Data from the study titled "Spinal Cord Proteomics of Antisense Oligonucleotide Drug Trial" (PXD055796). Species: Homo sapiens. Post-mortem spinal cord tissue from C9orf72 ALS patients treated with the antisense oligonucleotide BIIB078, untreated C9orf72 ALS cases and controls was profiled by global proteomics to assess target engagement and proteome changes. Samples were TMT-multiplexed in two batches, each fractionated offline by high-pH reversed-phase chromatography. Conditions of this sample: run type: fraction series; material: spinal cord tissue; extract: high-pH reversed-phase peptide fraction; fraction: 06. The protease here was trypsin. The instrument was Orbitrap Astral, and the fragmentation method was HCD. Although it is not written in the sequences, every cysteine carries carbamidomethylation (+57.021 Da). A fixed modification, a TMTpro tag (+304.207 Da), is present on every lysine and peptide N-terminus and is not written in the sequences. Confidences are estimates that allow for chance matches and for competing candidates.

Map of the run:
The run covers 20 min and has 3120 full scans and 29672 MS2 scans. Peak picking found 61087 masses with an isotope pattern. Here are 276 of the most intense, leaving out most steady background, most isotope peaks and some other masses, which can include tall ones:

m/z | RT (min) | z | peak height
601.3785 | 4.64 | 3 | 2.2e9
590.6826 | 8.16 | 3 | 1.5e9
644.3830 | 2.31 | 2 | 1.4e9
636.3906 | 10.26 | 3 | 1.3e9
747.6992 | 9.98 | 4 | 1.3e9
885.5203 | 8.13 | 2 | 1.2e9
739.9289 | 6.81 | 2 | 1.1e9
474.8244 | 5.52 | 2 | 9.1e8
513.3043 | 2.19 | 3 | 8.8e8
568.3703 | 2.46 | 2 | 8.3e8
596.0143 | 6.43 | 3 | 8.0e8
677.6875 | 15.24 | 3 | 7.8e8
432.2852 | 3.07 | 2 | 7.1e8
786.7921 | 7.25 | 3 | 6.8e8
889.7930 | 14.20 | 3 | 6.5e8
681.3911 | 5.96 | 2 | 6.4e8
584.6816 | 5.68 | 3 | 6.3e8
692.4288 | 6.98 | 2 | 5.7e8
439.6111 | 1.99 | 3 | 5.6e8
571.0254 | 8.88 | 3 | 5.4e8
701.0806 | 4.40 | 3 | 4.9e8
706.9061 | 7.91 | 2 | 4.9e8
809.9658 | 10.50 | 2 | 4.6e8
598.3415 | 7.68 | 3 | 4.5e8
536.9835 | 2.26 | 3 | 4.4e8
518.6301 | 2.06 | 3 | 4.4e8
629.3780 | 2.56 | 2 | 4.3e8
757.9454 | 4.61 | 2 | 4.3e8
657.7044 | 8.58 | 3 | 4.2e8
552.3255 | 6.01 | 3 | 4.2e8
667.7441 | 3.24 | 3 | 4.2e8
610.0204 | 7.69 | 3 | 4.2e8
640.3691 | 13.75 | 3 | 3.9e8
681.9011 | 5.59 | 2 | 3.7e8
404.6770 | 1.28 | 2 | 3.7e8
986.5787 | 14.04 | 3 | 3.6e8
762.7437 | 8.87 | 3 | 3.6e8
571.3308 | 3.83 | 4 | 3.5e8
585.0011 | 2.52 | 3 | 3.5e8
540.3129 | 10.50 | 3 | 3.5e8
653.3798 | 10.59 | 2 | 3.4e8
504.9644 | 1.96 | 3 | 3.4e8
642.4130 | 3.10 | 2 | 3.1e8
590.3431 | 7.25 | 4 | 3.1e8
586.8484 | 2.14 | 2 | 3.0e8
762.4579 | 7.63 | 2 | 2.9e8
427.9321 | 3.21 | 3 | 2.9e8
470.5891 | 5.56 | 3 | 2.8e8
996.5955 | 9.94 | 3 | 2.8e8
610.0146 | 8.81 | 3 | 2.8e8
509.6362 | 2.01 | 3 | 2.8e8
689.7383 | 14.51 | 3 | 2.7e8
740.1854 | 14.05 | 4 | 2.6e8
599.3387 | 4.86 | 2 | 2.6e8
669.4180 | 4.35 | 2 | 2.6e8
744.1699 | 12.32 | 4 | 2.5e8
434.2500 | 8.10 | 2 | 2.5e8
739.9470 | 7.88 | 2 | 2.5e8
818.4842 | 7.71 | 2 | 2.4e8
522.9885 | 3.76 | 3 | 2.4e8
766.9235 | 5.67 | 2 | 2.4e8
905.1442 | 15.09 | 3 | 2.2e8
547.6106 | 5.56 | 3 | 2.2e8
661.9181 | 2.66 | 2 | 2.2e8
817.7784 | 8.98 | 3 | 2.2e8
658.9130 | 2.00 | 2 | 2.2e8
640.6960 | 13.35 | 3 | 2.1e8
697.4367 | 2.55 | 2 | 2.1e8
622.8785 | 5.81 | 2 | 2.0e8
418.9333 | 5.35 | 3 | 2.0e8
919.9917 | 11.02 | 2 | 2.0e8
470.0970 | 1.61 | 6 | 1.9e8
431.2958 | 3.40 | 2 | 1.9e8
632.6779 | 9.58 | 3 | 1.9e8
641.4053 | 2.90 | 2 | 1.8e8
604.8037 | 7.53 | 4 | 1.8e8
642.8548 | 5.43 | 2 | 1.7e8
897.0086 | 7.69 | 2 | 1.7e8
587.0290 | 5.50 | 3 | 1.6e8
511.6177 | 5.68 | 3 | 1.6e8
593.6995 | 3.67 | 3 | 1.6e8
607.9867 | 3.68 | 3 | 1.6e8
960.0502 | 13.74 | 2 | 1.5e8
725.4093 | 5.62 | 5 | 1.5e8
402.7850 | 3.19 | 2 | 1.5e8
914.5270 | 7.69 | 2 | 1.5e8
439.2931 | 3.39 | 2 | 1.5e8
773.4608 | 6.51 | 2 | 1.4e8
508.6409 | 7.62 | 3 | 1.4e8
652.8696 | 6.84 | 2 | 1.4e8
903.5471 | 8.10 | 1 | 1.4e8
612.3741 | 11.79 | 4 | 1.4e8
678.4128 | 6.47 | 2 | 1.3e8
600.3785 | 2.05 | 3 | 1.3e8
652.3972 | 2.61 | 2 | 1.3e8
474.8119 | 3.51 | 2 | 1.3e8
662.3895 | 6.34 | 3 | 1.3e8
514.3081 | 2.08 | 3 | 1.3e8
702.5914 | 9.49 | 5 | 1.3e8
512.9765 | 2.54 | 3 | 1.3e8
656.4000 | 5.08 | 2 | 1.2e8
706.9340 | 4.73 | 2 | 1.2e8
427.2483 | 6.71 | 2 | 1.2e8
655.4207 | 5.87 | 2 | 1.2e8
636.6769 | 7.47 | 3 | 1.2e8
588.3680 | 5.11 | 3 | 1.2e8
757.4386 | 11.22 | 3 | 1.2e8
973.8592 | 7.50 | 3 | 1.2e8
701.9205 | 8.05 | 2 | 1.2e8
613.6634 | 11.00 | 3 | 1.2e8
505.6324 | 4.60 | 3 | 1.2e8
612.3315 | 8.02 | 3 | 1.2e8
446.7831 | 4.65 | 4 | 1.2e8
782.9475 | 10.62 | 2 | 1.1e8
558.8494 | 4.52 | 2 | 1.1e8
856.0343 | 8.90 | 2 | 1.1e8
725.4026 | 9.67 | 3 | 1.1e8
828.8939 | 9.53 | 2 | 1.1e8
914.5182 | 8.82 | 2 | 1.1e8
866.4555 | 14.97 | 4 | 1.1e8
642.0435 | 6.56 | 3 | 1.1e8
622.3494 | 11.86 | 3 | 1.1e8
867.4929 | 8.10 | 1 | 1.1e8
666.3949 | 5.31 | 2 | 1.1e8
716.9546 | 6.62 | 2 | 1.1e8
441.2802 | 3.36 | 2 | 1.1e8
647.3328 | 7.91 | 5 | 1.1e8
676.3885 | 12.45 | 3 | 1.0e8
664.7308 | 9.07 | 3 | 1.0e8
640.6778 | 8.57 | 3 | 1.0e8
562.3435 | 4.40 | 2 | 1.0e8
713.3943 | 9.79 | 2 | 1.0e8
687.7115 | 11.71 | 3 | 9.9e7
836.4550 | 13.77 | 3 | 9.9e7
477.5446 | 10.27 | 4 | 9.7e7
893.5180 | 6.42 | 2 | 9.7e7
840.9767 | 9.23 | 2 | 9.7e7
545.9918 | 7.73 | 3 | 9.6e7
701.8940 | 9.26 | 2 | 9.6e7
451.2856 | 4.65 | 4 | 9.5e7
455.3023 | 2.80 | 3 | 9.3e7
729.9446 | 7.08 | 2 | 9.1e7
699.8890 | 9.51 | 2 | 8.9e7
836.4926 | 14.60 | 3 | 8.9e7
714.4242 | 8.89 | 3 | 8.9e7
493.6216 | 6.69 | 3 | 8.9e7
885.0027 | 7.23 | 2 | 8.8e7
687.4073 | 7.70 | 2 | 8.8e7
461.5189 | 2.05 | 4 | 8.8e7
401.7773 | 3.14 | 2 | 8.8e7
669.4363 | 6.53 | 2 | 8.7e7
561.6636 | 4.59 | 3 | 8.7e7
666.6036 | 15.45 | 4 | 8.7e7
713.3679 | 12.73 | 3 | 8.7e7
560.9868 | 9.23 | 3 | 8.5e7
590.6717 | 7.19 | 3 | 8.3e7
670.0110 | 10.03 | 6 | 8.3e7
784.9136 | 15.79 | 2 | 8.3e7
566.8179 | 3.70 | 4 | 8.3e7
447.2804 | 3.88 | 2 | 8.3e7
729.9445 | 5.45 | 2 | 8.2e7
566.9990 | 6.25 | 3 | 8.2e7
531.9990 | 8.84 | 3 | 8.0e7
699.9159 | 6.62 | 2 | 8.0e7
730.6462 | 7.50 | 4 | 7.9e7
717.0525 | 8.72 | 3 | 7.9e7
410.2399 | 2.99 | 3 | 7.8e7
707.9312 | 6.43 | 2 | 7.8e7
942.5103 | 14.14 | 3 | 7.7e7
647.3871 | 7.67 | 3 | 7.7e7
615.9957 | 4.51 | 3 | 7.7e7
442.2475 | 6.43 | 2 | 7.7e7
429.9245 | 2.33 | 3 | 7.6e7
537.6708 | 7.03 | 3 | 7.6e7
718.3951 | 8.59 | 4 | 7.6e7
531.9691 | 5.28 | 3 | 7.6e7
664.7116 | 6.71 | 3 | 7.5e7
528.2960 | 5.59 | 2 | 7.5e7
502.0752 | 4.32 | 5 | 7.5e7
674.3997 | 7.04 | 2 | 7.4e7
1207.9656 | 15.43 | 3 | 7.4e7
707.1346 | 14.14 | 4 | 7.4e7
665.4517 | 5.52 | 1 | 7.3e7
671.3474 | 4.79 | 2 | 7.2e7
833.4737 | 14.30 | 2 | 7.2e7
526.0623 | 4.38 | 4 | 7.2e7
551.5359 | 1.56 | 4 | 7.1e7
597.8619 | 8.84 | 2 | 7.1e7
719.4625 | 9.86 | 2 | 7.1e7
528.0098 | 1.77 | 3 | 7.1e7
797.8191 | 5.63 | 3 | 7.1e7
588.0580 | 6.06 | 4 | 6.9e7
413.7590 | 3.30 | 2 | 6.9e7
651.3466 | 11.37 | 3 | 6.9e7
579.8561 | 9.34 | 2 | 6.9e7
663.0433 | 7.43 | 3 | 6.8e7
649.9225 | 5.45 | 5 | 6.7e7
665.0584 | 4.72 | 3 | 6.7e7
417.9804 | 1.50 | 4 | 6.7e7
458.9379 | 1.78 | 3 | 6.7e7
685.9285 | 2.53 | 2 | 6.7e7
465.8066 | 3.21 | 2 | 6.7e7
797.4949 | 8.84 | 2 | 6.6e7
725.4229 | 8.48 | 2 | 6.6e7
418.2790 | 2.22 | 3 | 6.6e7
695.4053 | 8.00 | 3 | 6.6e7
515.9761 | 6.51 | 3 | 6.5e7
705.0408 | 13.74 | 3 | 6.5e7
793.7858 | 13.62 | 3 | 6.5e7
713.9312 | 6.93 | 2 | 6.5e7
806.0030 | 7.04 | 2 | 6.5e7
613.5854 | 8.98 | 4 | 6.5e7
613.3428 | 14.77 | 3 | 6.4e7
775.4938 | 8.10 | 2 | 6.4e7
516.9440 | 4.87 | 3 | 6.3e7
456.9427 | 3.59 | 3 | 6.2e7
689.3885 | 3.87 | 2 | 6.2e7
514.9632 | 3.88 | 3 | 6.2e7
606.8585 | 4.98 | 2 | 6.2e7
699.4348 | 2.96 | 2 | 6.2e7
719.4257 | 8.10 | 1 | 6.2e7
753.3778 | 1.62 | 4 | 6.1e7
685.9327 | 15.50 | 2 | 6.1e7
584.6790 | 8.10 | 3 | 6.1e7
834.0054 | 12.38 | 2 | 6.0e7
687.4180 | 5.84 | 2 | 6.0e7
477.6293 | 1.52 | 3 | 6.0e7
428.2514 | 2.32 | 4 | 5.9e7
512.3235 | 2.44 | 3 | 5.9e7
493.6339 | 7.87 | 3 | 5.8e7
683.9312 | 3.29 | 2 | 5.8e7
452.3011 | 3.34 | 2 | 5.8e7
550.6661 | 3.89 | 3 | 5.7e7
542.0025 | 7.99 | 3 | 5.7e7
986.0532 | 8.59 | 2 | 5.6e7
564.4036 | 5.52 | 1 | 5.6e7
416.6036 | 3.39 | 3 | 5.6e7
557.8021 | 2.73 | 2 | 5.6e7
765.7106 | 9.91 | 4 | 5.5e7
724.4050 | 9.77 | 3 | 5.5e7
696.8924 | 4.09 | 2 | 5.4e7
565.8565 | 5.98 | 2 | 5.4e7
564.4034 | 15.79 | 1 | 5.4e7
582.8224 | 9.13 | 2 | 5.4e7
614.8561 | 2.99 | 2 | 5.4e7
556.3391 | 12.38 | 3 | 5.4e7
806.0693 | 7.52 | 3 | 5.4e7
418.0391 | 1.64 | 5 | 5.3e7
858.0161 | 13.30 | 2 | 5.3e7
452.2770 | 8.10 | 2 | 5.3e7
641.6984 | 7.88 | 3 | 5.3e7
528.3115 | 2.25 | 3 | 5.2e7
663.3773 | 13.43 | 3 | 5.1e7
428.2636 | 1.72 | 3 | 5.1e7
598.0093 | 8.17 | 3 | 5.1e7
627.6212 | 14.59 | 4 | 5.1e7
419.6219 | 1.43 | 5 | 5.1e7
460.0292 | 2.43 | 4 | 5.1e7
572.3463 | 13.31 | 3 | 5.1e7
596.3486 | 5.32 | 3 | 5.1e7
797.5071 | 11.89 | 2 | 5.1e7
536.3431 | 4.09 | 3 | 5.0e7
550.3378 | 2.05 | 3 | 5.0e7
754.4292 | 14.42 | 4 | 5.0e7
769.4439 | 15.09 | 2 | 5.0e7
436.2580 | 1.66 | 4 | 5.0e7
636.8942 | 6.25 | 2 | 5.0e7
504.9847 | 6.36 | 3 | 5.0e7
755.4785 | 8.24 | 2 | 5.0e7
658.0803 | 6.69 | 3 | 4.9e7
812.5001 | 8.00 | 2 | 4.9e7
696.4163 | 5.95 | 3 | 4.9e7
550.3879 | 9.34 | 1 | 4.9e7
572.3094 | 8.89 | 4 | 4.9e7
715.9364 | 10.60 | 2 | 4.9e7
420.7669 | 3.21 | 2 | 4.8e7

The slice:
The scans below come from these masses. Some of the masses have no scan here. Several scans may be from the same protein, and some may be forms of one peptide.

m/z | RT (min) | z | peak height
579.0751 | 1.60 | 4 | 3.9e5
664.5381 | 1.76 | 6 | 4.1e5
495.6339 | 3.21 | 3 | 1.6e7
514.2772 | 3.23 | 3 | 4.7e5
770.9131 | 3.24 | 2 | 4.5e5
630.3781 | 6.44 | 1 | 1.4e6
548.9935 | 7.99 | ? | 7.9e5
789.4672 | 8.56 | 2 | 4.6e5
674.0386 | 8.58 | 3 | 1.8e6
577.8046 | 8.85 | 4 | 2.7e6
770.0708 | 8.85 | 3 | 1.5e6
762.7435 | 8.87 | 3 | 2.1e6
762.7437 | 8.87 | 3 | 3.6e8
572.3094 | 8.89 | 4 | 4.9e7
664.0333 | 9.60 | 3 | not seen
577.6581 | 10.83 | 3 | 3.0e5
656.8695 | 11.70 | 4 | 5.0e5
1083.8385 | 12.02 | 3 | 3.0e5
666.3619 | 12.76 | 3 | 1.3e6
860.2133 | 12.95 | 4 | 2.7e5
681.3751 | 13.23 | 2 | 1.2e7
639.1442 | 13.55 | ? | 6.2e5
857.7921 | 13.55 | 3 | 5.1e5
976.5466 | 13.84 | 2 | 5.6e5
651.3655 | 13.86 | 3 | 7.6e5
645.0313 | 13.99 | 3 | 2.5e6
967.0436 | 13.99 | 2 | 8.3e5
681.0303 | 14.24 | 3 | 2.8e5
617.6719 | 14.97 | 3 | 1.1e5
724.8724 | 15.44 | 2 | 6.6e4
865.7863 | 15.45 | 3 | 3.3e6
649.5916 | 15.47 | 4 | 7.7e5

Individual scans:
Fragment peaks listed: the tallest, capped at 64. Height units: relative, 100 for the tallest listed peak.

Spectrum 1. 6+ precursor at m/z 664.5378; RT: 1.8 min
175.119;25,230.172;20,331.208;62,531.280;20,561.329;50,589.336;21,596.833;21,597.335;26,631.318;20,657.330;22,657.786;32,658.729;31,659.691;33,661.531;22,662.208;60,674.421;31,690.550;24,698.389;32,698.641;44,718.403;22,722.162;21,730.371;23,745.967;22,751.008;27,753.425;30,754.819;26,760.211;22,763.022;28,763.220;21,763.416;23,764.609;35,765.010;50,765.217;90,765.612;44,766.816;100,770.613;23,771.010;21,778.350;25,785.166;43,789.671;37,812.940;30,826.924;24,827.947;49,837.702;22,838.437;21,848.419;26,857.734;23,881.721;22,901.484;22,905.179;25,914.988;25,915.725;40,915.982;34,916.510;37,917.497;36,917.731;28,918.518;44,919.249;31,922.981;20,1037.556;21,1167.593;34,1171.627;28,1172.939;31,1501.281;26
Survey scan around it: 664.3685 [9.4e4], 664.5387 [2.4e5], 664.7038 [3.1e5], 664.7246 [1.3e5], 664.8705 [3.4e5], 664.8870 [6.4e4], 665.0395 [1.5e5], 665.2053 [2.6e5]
Leading candidate: none found

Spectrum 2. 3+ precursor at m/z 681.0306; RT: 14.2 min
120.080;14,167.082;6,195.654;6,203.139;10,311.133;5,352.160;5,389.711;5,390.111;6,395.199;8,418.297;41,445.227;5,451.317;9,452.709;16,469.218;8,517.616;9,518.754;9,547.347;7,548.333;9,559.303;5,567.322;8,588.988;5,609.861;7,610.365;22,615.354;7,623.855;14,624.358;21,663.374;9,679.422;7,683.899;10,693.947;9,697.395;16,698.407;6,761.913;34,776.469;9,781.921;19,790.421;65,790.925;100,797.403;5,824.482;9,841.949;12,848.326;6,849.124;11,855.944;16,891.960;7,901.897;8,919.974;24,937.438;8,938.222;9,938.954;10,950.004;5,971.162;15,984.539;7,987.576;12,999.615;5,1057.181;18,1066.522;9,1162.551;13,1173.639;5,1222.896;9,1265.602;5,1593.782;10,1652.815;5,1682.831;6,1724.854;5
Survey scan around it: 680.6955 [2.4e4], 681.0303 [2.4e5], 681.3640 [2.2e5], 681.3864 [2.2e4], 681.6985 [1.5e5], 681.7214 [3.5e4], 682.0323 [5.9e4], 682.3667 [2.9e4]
Leading candidate: IPDRPYSLFEGMAGAI (confidence 0.99)
Protein: LanC-like protein 2 (LANCL2, Q9NS86)
Explained peaks: 120.08 [imm(F)], 203.14 [y2], 418.30 [b1], 567.32 [b7++], 615.35 [b8-NH3++], 623.86 [b8++], 624.36 [b8++ iso1], 697.40 [b9++], 761.91 [b10++], 781.92 [b11-NH3++], 790.42 [b11++], 790.93 [b11++ iso1], 855.94 [b12++], 919.97 [b14++]

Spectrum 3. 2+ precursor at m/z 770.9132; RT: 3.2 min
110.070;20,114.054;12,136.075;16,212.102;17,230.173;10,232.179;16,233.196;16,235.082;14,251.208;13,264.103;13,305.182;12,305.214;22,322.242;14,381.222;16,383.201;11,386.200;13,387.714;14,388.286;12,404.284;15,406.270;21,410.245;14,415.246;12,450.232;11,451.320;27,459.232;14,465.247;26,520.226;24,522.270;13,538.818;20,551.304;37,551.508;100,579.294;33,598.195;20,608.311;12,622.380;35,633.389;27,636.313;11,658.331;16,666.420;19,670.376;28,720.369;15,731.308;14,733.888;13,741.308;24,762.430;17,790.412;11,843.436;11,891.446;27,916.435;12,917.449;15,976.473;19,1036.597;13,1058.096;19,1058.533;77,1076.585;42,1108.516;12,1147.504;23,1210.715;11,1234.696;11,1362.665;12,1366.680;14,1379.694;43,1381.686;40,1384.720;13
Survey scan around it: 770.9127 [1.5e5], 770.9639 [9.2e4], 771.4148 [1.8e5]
Leading candidate: CGGGPWGNK (confidence 0.99)
Protein: Aldehyde dehydrogenase 1A1 (ALDH1A1, P00352)
Explained peaks: 305.21 [whole tag], 451.32 [y1], 465.25 [b1], 522.27 [b2], 551.30 [a3], 579.29 [b3], 622.38 [y3], 636.31 [b4], 976.47 [b7], 1076.59 [y8]

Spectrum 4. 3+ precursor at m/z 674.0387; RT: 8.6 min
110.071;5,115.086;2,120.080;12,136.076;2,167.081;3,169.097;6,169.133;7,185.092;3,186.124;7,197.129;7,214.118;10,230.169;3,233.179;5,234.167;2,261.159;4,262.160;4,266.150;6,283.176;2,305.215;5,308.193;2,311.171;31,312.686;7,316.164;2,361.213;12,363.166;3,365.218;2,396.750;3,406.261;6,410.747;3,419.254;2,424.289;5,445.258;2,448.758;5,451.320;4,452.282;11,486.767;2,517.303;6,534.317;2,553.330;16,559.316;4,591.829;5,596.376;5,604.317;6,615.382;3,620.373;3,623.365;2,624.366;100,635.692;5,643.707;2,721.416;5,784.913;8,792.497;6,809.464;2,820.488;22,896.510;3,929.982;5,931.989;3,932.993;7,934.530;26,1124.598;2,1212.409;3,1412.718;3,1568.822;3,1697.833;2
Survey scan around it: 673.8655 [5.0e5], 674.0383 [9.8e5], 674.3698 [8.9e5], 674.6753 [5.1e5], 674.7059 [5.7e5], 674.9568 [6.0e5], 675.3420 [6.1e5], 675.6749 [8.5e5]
Leading candidate: FPAFELDSSKRD (confidence 0.90)
Protein: LanC-like protein 2 (LANCL2, Q9NS86)
Explained peaks: 120.08 [imm(F)], 305.22 [whole tag], 424.29 [a1], 448.76 [y5++], 452.28 [b1], 620.37 [b3], 784.91 [y11++], 896.51 [y5], 1124.60 [b7], 1568.82 [y11]

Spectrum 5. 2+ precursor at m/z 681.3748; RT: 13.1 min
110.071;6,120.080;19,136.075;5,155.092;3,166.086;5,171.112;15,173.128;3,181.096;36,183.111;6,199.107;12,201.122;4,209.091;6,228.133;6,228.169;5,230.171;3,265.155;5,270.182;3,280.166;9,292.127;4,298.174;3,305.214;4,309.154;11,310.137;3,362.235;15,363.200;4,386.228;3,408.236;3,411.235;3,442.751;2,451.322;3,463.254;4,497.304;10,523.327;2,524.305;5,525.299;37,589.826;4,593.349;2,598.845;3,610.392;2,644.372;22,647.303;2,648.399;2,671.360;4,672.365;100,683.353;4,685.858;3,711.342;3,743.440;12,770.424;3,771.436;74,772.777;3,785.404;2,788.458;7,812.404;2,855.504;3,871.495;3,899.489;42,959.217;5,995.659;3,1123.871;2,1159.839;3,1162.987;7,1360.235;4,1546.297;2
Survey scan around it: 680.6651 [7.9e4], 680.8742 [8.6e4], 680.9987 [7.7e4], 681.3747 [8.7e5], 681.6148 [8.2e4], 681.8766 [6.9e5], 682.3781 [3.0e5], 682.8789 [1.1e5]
Leading candidate: GYFVQPTVF (confidence 0.99)
Protein: Aldehyde dehydrogenase 1A1 (ALDH1A1, P00352)
Explained peaks: 120.08 [imm(F)], 136.08 [imm(Y)], 166.09 [y1], 171.11 [int(PT-CO)], 173.13 [int(TV-CO)], 181.10 [int(PT-H2O)], 183.11 [int(TV-H2O)], 199.11 [int(PT)], 201.12 [int(TV)], 228.13 [int(VQ)], 265.16 [y2], 280.17 [int(PTV-H2O)], 298.17 [int(PTV)], 305.21 [whole tag], 362.24 [b1], 463.25 [y4], 497.30 [a2], 525.30 [b2], 644.37 [a3], 672.37 [b3], 743.44 [a4], 771.44 [b4], 871.50 [a5], 899.49 [b5]

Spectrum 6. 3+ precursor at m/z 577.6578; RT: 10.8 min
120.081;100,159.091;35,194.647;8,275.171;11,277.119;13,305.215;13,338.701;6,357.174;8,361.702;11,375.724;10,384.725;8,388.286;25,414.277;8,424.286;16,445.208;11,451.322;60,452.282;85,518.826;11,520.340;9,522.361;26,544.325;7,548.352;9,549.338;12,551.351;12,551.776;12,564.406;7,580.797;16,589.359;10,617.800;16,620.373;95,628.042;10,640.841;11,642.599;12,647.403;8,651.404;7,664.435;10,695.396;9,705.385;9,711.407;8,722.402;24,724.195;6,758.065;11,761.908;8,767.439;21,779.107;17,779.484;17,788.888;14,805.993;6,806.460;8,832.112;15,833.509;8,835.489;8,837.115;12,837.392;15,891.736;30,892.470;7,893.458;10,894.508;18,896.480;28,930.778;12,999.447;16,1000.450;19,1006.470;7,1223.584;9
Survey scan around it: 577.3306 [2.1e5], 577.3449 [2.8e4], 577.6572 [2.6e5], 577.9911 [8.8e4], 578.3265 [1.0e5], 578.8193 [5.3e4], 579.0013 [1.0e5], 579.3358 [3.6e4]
Leading candidate: FPAFELDSS[Dehydrated]K (confidence 0.75); else FPAFELDS[Dehydrated]SK (confidence 0.10)
Protein: LanC-like protein 2 (LANCL2, Q9NS86)
Explained peaks (top candidate): 120.08 [imm(F)], 277.12 [int(FE)], 305.22 [whole tag], 361.70 [y4++], 424.29 [a1], 445.21 [int(PAFE)], 451.32 [y1], 452.28 [b1], 520.34 [y2], 549.34 [b2], 589.36 [y3-H2O], 620.37 [b3], 705.39 [y4-NH3], 722.40 [y4], 767.44 [b4], 835.49 [y5], 896.48 [b5]

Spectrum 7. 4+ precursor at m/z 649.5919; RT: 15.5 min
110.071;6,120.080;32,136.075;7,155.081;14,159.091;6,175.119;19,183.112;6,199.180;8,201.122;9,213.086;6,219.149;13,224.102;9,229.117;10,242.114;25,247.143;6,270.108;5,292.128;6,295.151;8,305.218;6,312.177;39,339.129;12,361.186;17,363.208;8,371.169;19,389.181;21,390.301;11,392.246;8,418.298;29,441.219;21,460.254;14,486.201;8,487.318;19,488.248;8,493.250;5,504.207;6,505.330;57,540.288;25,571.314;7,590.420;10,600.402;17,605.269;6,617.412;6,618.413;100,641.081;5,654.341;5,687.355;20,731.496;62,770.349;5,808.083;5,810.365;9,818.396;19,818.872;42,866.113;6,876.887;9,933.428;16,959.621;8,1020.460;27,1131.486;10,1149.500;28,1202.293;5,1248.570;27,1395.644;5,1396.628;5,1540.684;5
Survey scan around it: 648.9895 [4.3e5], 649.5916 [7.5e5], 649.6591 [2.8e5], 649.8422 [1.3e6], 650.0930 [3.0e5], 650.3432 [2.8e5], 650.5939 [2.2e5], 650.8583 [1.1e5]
Leading candidate: ISLLLDPGSFVESDMFVEHR (confidence 0.99)
Protein: Propionyl-CoA carboxylase beta chain, mitochondrial (PCCB, P05166)
Explained peaks: 110.07 [imm(H)], 120.08 [imm(F)], 155.08 [int(PG)], 175.12 [y1], 183.11 [int(SL-H2O)], 201.12 [int(SL)], 213.09 [int(DP)], 219.15 [int(FV-CO)], 224.10 [int(PGS-H2O)], 229.12 [int(LD)], 242.11 [int(PGS)], 247.14 [int(FV)], 270.11 [int(DPG)], 292.13 [int(GSF)], 295.15 [y2-NH3], 312.18 [y2], 389.18 [int(PGSF)], 390.30 [a1], 418.30 [b1], 441.22 [y3], 487.32 [b2-H2O], 488.25 [int(PGSFV)], 505.33 [b2], 540.29 [y4], 590.42 [a3], 600.40 [b3-H2O], 618.41 [b3], 687.36 [y5], 731.50 [b4], 770.35 [y13++], 810.37 [y14-NH3++], 818.40 [y6], 818.87 [y14++], 933.43 [y7], 959.62 [b6], 1020.46 [y8], 1131.49 [y9-H2O], 1149.50 [y9], 1248.57 [y10], 1395.64 [y11]

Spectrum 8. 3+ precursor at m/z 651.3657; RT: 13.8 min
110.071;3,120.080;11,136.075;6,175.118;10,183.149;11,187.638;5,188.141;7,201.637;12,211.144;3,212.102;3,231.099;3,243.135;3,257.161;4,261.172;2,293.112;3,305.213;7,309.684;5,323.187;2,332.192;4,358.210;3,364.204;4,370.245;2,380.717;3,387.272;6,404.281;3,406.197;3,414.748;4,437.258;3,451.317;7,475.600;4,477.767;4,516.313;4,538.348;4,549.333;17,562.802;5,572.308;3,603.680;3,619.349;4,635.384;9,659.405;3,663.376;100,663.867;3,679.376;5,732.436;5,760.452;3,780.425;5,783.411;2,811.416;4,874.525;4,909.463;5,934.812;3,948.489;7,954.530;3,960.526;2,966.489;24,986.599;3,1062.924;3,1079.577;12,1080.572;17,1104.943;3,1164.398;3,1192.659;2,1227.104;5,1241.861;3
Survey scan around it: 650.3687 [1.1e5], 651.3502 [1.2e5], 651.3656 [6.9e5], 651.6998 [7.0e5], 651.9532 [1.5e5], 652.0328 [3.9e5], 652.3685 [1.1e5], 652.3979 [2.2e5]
Leading candidate: PFNPLLGETYELVR (confidence 0.99)
Protein: Oxysterol-binding protein-related protein 1 (OSBPL1A, Q9BXW6)
Explained peaks: 120.08 [imm(F)], 136.08 [imm(Y)], 175.12 [y1], 183.15 [int(PL-CO)], 211.14 [int(PL)], 212.10 [int(NP)], 231.10 [int(ET)], 243.14 [int(EL)], 257.16 [y2-NH3], 293.11 [int(YE)], 305.21 [whole tag], 370.25 [y3-NH3], 387.27 [y3], 406.20 [int(YEL)], 516.31 [y4], 549.33 [b2], 635.38 [a3], 663.38 [b3], 679.38 [y5], 780.43 [y6], 909.46 [y7], 948.49 [y8-H2O], 966.49 [y8], 986.60 [b6], 1079.58 [y9], 1192.66 [y10]

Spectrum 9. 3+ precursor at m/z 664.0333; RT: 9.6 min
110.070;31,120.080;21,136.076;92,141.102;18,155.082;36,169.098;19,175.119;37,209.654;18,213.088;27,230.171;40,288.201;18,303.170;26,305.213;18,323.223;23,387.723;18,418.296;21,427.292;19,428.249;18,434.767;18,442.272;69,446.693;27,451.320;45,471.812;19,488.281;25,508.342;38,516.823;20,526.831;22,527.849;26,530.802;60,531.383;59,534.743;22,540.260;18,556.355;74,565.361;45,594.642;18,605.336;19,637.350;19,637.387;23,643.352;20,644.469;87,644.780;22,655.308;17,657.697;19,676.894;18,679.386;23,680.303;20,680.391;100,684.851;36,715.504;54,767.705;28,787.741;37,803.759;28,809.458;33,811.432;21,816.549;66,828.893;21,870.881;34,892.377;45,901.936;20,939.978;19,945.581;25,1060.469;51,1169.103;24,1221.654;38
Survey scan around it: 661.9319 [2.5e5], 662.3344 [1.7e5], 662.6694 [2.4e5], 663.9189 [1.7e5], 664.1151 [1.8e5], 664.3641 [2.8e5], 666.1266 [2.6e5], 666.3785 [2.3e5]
Leading candidate: LLLATM[Oxidation]ESMN[Deamidated]GGK (confidence 0.90)
Protein: Aldehyde dehydrogenase 1A1 (ALDH1A1, P00352)
Explained peaks: 305.21 [whole tag], 418.30 [b1], 451.32 [y1], 508.34 [y2], 531.38 [b2], 565.36 [y3], 644.47 [b3], 680.39 [y4], 715.50 [b4], 811.43 [y5], 816.55 [b5], 945.58 [b6-H2O]

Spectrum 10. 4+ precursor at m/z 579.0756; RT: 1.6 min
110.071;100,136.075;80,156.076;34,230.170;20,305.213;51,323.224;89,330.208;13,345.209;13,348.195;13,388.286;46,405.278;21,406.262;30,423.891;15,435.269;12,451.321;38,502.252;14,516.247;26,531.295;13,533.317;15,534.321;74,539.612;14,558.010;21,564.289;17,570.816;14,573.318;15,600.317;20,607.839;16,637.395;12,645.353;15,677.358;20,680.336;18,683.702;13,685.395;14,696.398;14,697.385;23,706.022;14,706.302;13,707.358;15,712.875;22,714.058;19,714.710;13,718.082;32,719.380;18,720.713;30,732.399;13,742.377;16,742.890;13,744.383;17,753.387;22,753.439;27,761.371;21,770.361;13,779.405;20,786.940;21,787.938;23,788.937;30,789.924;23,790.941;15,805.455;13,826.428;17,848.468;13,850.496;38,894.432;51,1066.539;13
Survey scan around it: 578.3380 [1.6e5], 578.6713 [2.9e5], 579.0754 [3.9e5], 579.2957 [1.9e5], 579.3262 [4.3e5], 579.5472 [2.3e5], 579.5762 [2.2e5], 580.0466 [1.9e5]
Leading candidate: TCNVDHKPSNTK (confidence 0.99)
Protein: Immunoglobulin heavy constant gamma 2 (IGHG2, P01859) (or a close relative)
Explained peaks: 110.07 [imm(H)], 305.21 [whole tag], 406.26 [b1], 451.32 [y1], 516.25 [b6++], 680.34 [b3], 685.40 [int(DHK)], 732.40 [b7++], 753.44 [y4], 779.41 [b4], 850.50 [y5], 894.43 [b5]

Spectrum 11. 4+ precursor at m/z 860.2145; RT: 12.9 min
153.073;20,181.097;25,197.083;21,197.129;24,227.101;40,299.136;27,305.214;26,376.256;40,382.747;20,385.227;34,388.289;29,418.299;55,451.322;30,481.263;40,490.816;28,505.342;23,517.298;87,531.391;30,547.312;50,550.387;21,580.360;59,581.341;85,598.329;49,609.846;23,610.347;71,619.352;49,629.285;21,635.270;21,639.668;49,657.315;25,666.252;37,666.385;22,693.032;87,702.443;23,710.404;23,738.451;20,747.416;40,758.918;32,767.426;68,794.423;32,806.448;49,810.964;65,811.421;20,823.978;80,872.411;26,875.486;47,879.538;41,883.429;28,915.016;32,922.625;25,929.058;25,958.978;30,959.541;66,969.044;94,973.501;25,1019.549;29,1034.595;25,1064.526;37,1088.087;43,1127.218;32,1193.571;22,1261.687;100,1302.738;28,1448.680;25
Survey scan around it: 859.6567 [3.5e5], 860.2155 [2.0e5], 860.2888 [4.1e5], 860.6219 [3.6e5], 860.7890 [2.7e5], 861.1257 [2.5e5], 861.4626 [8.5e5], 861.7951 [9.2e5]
Leading candidate: LIPHNPNAGLSDLMSNPVPMPEVQEK isolated at M+2 (confidence 0.90)
Protein: Ryanodine receptor 2 (RYR2, Q92736)
Explained peaks: 299.14 [int(SNP)], 305.21 [whole tag], 418.30 [b1], 451.32 [y1], 517.30 [y6++], 531.39 [b2], 580.36 [y2], 581.34 [b8++], 609.85 [b9++], 610.35 [b9++ iso1], 666.39 [b10++], 758.92 [b12-NH3++], 767.43 [b12++], 823.98 [b13++], 879.54 [b5], 1088.09 [b18++], 1261.69 [y8]

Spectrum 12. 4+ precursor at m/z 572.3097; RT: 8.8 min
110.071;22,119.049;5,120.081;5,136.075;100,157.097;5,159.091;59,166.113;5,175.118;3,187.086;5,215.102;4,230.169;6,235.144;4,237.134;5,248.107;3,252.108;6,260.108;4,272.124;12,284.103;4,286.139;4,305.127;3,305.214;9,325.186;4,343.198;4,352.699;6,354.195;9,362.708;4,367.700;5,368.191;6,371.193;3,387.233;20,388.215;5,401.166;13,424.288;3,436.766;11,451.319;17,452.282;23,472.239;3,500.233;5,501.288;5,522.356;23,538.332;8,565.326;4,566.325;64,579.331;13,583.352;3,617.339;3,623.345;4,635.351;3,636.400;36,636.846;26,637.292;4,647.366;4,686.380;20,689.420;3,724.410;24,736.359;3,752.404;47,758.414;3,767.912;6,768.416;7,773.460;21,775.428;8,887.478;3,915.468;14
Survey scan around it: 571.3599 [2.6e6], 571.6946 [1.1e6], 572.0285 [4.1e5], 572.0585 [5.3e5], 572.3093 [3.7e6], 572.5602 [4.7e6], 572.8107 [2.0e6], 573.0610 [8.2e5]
Leading candidate: FNWYVDGVEVHNAK (confidence 0.99)
Protein: Immunoglobulin heavy constant gamma 2 (IGHG2, P01859) (or a close relative)
Explained peaks: 110.07 [imm(H)], 120.08 [imm(F)], 136.08 [imm(Y)], 157.10 [int(GV)], 159.09 [imm(W)], 215.10 [int(VD)], 237.13 [int(VH)], 252.11 [int(HN)], 272.12 [int(VDG)], 286.14 [int(GVE)], 305.21 [whole tag], 371.19 [int(VDGV)], 387.23 [y4++], 401.17 [int(DGVE)], 424.29 [a1], 436.77 [y5++], 451.32 [y1], 452.28 [b1], 501.29 [y6++], 522.36 [y2], 538.33 [a2], 566.33 [b2], 579.33 [y8++], 636.40 [y3], 636.85 [y9++], 686.38 [y10++], 724.41 [a3], 752.40 [b3], 767.91 [y11++], 768.42 [y11++ iso1], 773.46 [y4], 887.48 [a4], 915.47 [b4]

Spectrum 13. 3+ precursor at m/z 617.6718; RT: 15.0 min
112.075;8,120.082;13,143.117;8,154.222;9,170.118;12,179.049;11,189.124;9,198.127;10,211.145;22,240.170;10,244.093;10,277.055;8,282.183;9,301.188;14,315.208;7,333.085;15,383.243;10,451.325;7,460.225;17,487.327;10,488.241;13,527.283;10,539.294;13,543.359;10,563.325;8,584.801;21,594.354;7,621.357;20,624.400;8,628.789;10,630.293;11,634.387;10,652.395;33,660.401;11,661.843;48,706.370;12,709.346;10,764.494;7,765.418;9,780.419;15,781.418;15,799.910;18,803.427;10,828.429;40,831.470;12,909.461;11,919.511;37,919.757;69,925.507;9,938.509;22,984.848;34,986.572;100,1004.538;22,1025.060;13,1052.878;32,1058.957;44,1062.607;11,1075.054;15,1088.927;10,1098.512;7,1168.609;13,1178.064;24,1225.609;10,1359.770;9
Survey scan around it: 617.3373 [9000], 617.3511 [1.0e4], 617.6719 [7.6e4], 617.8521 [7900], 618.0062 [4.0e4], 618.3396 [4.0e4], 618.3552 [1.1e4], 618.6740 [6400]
Leading candidate: VTFLCGDAGPLAVGAV (confidence 0.85); else another sequence or form (confidence 0.15)
Protein: LanC-like protein 2 (LANCL2, Q9NS86)
Explained peaks: 120.08 [imm(F)], 189.12 [y2], 487.33 [b2-H2O], 624.40 [a3], 634.39 [b3-H2O], 652.40 [b3], 925.51 [b5], 1168.61 [b8], 1225.61 [b9]

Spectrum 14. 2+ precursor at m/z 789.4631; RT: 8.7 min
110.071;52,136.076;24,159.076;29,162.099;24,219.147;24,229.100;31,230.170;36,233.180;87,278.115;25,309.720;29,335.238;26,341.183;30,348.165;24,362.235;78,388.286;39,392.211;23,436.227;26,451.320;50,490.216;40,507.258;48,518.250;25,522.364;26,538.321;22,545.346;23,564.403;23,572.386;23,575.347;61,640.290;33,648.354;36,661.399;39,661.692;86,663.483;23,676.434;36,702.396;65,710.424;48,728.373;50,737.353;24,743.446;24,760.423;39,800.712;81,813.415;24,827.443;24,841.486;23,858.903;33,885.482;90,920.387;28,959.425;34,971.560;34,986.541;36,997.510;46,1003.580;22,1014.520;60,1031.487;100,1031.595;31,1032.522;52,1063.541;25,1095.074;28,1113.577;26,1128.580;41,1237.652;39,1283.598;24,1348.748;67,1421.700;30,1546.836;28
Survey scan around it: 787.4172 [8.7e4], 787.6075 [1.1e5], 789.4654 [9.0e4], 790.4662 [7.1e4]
Leading candidate: GVNYFEIK (confidence 0.95)
Protein: Radixin (RDX, P35241)
Explained peaks: 136.08 [imm(Y)], 362.24 [b1], 451.32 [y1], 564.40 [y2], 575.35 [b3], 885.48 [b5], 986.54 [y5-NH3], 1003.58 [y5], 1014.52 [b6]

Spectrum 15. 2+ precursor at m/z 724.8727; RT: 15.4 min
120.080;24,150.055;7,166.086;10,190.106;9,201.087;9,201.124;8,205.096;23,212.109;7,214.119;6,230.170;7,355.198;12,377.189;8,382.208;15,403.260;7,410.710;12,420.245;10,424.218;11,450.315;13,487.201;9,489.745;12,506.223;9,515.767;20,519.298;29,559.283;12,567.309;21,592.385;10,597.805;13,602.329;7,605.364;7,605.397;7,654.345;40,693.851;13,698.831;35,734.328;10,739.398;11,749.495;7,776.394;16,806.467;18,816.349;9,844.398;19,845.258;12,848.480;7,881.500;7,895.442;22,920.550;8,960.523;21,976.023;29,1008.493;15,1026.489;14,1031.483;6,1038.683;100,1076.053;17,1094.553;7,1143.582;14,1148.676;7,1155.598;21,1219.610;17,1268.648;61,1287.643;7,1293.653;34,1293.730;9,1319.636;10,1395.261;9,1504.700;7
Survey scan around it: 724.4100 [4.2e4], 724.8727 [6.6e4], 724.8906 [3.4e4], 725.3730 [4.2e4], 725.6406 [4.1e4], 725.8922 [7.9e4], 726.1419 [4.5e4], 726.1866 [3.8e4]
Leading candidate: DFSPSGIFGAF (confidence 0.70); else another sequence or form (confidence 0.30)
Protein: ATP synthase F(0) complex subunit f, mitochondrial (ATP5MF, P56134), if the peptide is right
Explained peaks: 120.08 [imm(F)], 166.09 [y1], 420.25 [b1], 567.31 [b2], 654.35 [b3], 895.44 [b6], 1155.60 [b8]

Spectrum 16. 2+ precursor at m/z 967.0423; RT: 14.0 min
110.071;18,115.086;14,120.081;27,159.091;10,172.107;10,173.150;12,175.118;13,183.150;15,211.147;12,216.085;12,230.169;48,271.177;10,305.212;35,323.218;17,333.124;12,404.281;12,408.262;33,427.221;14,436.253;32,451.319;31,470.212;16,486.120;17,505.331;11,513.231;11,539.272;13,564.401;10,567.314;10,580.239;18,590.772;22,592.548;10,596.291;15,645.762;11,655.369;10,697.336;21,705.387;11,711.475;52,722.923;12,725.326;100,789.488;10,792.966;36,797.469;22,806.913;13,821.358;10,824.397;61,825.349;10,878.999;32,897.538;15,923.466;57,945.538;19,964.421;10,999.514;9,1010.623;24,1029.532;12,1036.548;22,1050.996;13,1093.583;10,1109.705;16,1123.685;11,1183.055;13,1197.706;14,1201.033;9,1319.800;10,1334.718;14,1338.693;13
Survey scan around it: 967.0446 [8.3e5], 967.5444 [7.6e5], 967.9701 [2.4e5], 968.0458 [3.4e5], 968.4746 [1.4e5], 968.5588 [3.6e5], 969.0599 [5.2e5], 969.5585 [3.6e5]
Leading candidate: MCEVVLGEFLK (confidence 0.99)
Protein: Protein VAC14 homolog (VAC14, Q08AM6)
Explained peaks: 120.08 [imm(F)], 305.21 [whole tag], 408.26 [a1], 436.25 [b1], 451.32 [y1], 564.40 [y2], 596.29 [b2], 697.34 [a3], 711.48 [y3], 725.33 [b3], 824.40 [b4], 897.54 [y5], 923.47 [b5], 1010.62 [y6], 1036.55 [b6], 1093.58 [b7], 1109.71 [y7], 1319.80 [y9-H2O]

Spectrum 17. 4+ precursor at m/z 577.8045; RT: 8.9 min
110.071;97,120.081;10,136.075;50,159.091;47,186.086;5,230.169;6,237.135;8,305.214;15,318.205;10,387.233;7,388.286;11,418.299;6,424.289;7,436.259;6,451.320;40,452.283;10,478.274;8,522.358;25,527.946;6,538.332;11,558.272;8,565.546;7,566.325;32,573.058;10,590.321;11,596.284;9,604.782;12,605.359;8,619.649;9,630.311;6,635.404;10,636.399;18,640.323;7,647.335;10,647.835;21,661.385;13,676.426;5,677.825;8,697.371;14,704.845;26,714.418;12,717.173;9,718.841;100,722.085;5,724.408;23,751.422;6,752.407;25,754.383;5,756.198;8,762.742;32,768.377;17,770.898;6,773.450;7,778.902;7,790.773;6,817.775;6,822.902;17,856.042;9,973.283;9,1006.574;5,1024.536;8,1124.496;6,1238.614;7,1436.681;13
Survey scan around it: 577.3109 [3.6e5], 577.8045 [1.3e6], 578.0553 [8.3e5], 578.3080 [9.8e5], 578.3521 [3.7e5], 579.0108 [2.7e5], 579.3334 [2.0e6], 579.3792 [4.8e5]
Relative to scan 12, the neutral mass is about 21.98 Da heavier. Shared peaks include that scan's b1, b2, b3, y1, y2, y3, y4 and y4++. Moved by the same mass, divided by the ion's charge: that scan's y9++ to 647.84, y10++ to 697.37, y11++ to 778.90.
Leading candidate: FNWYVDGVEVHNAK, carrying a sodium ion in place of a proton (+21.982 Da) at an undetermined site (confidence 0.90)
Protein: Immunoglobulin heavy constant gamma 2 (IGHG2, P01859) (or a close relative)
Explained peaks: 110.07 [imm(H)], 120.08 [imm(F)], 136.08 [imm(Y)], 159.09 [imm(W)], 186.09 [int(NA)], 237.14 [int(VH)], 305.21 [whole tag], 387.23 [y4++], 424.29 [a1], 451.32 [y1], 452.28 [b1], 522.36 [y2], 538.33 [a2], 566.33 [b2], 619.65 [y13+++], 636.40 [y3], 647.84 [y9++], 697.37 [y10++], 724.41 [a3], 752.41 [b3], 773.45 [y4], 778.90 [y11++], 1436.68 [b9]

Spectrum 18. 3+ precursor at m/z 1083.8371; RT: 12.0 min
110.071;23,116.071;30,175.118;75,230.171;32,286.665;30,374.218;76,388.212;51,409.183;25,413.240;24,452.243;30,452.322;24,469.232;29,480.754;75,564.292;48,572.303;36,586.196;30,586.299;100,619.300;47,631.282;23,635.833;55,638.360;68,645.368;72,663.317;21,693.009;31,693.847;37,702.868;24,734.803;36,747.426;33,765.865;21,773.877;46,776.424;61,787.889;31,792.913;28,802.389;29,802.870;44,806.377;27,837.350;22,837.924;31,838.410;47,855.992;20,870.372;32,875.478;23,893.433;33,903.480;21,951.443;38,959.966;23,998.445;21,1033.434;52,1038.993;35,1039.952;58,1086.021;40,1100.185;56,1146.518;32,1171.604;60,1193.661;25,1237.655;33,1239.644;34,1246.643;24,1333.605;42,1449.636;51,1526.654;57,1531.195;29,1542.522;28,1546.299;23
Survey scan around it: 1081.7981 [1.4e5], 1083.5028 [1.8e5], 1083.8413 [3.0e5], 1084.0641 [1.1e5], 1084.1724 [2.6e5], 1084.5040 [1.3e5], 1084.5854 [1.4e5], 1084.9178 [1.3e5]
Leading candidate: WFHQGPNPYNGAQDWIYSGSYWDR isolated at M+1 (confidence 0.50); else WFHQGPNPYN[Deamidated]GAQDWIYSGSYWDR (confidence 0.35)
Protein: Oxysterol-binding protein-related protein 1 (OSBPL1A, Q9BXW6)
Explained peaks (top candidate): 110.07 [imm(H)], 175.12 [y1], 388.21 [b3++], 452.24 [b4++], 480.75 [b5++], 586.30 [b7++], 631.28 [int(PYNGAQ)], 638.36 [b2], 747.43 [a3], 870.37 [y7], 875.48 [a4], 903.48 [b4], 1033.43 [y8], 1146.52 [y9], 1171.60 [b7]

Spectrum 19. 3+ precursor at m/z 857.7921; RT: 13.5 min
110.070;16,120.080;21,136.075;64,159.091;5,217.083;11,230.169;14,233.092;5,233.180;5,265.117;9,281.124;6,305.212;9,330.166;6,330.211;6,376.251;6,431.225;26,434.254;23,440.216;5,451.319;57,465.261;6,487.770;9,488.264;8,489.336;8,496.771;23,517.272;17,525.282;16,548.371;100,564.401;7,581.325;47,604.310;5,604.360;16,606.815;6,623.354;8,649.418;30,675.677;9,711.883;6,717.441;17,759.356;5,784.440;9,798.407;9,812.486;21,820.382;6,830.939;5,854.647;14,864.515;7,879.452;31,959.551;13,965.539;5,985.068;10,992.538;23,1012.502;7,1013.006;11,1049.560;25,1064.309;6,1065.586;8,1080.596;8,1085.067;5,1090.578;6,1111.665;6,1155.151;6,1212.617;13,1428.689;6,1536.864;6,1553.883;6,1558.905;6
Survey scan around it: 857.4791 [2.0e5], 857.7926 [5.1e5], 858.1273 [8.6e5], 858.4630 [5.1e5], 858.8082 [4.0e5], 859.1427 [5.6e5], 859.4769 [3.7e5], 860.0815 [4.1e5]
Leading candidate: EFPSNLGYSELAFYTPK (confidence 0.99)
Protein: Vacuolar protein sorting-associated protein 18 homolog (VPS18, Q9P253)
Explained peaks: 120.08 [imm(F)], 136.08 [imm(Y)], 217.08 [int(SE)], 265.12 [int(YT)], 305.21 [whole tag], 330.17 [int(SEL)], 434.25 [b1], 451.32 [y1], 548.37 [y2], 581.33 [b2], 649.42 [y3], 812.49 [y4], 879.45 [b5], 959.55 [y5], 992.54 [b6], 1049.56 [b7], 1212.62 [b8], 1428.69 [b10]
Looks chimeric with: AIDLFTDAIK (2+), giving 489.34 [b2], 564.40 [y2], 604.36 [b3], 717.44 [b4], 864.52 [b5], 1111.67 [y7]

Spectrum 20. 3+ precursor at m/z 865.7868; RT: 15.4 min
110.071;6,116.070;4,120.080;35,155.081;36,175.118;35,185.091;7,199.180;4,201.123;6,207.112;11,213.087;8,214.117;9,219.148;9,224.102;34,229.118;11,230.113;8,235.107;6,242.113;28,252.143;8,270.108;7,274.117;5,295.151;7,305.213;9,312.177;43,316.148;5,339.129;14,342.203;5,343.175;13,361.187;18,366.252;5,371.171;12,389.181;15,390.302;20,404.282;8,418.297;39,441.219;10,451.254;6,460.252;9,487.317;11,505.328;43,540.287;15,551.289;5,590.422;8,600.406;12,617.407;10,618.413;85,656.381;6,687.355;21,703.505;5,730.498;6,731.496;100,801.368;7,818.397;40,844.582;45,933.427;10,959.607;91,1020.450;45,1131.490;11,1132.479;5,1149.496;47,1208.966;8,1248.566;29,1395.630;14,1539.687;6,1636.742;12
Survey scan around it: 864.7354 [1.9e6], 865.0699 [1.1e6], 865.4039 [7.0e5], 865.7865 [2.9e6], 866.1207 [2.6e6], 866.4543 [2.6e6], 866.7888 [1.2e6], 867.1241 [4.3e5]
The same neutral mass as scan 7, in a different charge state and at about the same time. The peaks in common include scan 7's y4, y5, y6, y7, y8, y9, y10 and y11.
Leading candidate: ISLLLDPGSFVESDMFVEHR (confidence 0.99)
Protein: Propionyl-CoA carboxylase beta chain, mitochondrial (PCCB, P05166)
Explained peaks: 110.07 [imm(H)], 120.08 [imm(F)], 155.08 [int(PG)], 175.12 [y1], 185.09 [int(DP-CO)], 201.12 [int(SL)], 207.11 [int(SF-CO)], 213.09 [int(DP)], 224.10 [int(PGS-H2O)], 229.12 [int(LD)], 235.11 [int(SF)], 242.11 [int(PGS)], 270.11 [int(DPG)], 295.15 [y2-NH3], 305.21 [whole tag], 312.18 [y2], 316.15 [int(VES)], 342.20 [int(LLD)], 389.18 [int(PGSF)], 390.30 [a1], 418.30 [b1], 441.22 [y3], 487.32 [b2-H2O], 505.33 [b2], 540.29 [y4], 590.42 [a3], 600.41 [b3-H2O], 618.41 [b3], 687.36 [y5], 703.51 [a4], 731.50 [b4], 801.37 [y6-NH3], 818.40 [y6], 844.58 [b5], 933.43 [y7], 959.61 [b6], 1020.45 [y8], 1131.49 [y9-H2O], 1132.48 [y9-NH3], 1149.50 [y9], 1248.57 [y10], 1395.63 [y11], 1539.69 [y13], 1636.74 [y14]

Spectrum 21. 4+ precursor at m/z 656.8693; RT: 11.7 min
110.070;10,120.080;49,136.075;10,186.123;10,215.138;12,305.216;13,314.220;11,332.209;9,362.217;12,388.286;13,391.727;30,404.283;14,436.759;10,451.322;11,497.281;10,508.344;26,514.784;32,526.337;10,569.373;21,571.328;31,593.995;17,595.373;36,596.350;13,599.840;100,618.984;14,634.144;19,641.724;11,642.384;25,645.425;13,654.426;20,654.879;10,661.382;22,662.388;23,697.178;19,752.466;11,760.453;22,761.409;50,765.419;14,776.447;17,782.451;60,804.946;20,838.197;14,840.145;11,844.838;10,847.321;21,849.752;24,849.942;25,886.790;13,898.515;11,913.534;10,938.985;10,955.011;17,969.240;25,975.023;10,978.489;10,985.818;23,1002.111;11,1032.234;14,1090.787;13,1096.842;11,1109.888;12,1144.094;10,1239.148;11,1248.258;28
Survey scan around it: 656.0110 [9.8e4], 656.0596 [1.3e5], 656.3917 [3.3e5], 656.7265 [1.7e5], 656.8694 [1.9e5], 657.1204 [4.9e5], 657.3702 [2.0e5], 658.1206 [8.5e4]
Leading candidate: VHLSTGELGIIDSAFGQSGK (confidence 0.90)
Protein: Selenocysteine-specific elongation factor (EEFSEC, P57772)
Explained peaks: 110.07 [imm(H)], 120.08 [imm(F)], 305.22 [whole tag], 362.22 [y4++], 404.28 [b1], 451.32 [y1], 508.34 [y2], 514.78 [b7++], 571.33 [b8++], 595.37 [y3], 599.84 [b9++], 654.43 [b3], 804.95 [b13-H2O++]

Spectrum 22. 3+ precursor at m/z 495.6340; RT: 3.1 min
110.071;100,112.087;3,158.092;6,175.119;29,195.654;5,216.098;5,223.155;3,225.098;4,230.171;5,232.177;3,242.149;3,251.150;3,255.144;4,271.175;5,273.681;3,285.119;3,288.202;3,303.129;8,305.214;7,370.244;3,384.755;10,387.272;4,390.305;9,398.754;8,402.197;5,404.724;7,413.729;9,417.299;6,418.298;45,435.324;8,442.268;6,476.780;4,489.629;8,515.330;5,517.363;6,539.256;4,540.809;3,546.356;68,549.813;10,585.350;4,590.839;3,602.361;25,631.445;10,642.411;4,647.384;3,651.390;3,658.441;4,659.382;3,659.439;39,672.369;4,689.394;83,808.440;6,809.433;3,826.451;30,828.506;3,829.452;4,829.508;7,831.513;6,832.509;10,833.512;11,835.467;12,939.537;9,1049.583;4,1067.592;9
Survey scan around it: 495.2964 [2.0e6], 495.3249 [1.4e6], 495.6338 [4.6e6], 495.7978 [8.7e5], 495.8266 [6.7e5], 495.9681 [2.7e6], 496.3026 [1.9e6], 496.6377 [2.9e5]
Leading candidate: IQLHSSQVLR (confidence 0.99)
Protein: Catenin delta-2 (CTNND2, Q9UQB3)
Explained peaks: 110.07 [imm(H)], 112.09 [imm(R-NH3)], 158.09 [y1-NH3], 175.12 [y1], 216.10 [int(SQ)], 223.16 [int(LH-CO)], 225.10 [int(HS)], 242.15 [int(QL)], 251.15 [int(LH)], 271.18 [y2-NH3], 285.12 [int(SSQ-H2O)], 288.20 [y2], 303.13 [int(SSQ)], 305.21 [whole tag], 370.24 [y3-NH3], 387.27 [y3], 390.31 [a1], 398.75 [b4++], 402.20 [int(SSQV)], 404.72 [y7-H2O++], 413.73 [y7++], 418.30 [b1], 442.27 [b5++], 476.78 [b6-H2O++], 489.63 [precursor-H2O+++], 515.33 [y4], 540.81 [b7-H2O++], 546.36 [b2], 549.81 [b7++], 590.84 [b8-NH3++], 602.36 [y5], 631.45 [a3], 642.41 [b3-NH3], 647.38 [b9-NH3++], 659.44 [b3], 672.37 [y6-NH3], 689.39 [y6], 808.44 [y7-H2O], 809.43 [y7-NH3], 826.45 [y7], 939.54 [y8], 1049.58 [y9-H2O], 1067.59 [y9]

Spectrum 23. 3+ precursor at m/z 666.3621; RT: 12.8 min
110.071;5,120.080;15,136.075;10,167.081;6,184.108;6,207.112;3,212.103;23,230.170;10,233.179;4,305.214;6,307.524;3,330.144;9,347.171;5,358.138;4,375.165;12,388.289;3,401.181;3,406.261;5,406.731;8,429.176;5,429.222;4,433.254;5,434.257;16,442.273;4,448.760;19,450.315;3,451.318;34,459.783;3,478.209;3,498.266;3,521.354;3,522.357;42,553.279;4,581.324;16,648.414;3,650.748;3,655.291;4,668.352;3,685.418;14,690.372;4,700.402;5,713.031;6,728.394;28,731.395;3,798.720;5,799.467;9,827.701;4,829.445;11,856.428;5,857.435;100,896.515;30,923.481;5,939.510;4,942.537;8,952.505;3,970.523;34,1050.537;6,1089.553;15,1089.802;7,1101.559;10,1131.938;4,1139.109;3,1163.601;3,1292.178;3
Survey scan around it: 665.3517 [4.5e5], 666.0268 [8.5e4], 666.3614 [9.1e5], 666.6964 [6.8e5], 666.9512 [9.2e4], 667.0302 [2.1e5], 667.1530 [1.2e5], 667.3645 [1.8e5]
Leading candidate: EFFEIMPNYAK (confidence 0.99)
Protein: Propionyl-CoA carboxylase beta chain, mitochondrial (PCCB, P05166)
Explained peaks: 120.08 [imm(F)], 136.08 [imm(Y)], 184.11 [int(PN-CO)], 212.10 [int(PN)], 305.21 [whole tag], 375.17 [int(PNY)], 406.26 [a1], 434.26 [b1], 448.76 [y5++], 451.32 [y1], 522.36 [y2], 581.32 [b2], 685.42 [y3], 700.40 [a3], 728.39 [b3], 799.47 [y4], 829.45 [a4], 857.44 [b4], 896.52 [y5], 952.51 [b5-H2O], 970.52 [b5], 1101.56 [b6]

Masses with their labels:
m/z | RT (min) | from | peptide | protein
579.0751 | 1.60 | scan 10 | TCNVDHKPSNTK | IGHG2 (or a close relative)
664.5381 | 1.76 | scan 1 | unassigned | -
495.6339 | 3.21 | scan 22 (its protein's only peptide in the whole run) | IQLHSSQVLR | CTNND2 (rests on one peptide)
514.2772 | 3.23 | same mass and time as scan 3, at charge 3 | CGGGPWGNK | ALDH1A1
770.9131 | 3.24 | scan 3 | CGGGPWGNK | ALDH1A1
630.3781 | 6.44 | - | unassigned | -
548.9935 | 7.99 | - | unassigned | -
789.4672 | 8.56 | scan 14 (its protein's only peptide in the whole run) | GVNYFEIK | RDX (rests on one peptide)
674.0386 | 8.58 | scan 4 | FPAFELDSSKRD | LANCL2
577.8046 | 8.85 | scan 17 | FNWYVDGVEVHNAK with a sodium ion in place of a proton (+21.982 Da); the site is not settled | IGHG2 (or a close relative)
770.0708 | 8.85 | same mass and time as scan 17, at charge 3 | FNWYVDGVEVHNAK with a sodium ion in place of a proton (+21.982 Da) (unlocalised) | IGHG2 (or a close relative)
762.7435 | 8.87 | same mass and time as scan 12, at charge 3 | FNWYVDGVEVHNAK | IGHG2 (or a close relative)
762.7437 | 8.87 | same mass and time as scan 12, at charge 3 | FNWYVDGVEVHNAK | IGHG2 (or a close relative)
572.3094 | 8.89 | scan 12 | FNWYVDGVEVHNAK | IGHG2 (or a close relative)
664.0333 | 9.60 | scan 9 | LLLATM[Oxidation]ESMN[Deamidated]GGK | ALDH1A1
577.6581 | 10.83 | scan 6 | FPAFELDSS[Dehydrated]K (site uncertain) | LANCL2
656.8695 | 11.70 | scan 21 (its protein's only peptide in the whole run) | VHLSTGELGIIDSAFGQSGK | EEFSEC (rests on one peptide)
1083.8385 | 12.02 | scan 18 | WFHQGPNPYNGAQDWIYSGSYWDR isolated at M+1 (uncertain) | OSBPL1A
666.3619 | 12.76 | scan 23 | EFFEIMPNYAK | PCCB
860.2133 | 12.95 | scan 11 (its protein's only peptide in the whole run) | LIPHNPNAGLSDLMSNPVPMPEVQEK isolated at M+2 | RYR2 (rests on one peptide)
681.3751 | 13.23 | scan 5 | GYFVQPTVF | ALDH1A1
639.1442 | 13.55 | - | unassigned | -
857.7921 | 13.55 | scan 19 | EFPSNLGYSELAFYTPK | VPS18
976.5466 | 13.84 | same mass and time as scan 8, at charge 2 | PFNPLLGETYELVR | OSBPL1A
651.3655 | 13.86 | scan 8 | PFNPLLGETYELVR | OSBPL1A
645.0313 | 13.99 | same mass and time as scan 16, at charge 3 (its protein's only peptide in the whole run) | MCEVVLGEFLK | VAC14 (rests on one peptide)
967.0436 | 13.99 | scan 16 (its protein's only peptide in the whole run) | MCEVVLGEFLK | VAC14 (rests on one peptide)
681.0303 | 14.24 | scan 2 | IPDRPYSLFEGMAGAI | LANCL2
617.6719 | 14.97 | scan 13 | VTFLCGDAGPLAVGAV | LANCL2
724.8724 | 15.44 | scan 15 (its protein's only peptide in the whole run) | DFSPSGIFGAF (uncertain) | ATP5MF, if the peptide is right (rests on one peptide)
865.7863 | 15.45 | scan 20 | ISLLLDPGSFVESDMFVEHR | PCCB
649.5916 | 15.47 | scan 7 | ISLLLDPGSFVESDMFVEHR | PCCB

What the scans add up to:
- Scans 2, 4, 6 and 13: 4 peptides of LanC-like protein 2 (LANCL2, Q9NS86). These scans cover residues 145-160, 410-425 and 439-450 of its 450 residues.
- Scans 3, 5 and 9: 3 peptides of Aldehyde dehydrogenase 1A1 (ALDH1A1, P00352). These scans cover residues 101-113 and 370-387 of its 501 residues.
- Scans 7, 20 and 23: 2 peptides of Propionyl-CoA carboxylase beta chain, mitochondrial (PCCB, P05166). These scans cover residues 70-89 and 328-338 of its 539 residues.
- Scans 8 and 18: 2 peptides of Oxysterol-binding protein-related protein 1 (OSBPL1A, Q9BXW6). These scans cover residues 624-637 and 918-941 of its 950 residues.
- Scans 10, 12 and 17: 2 peptides of Immunoglobulin heavy constant gamma 2 (IGHG2, P01859). These scans cover residues 82-93 and 154-167 of its 395 residues. Each could also come from a close relative.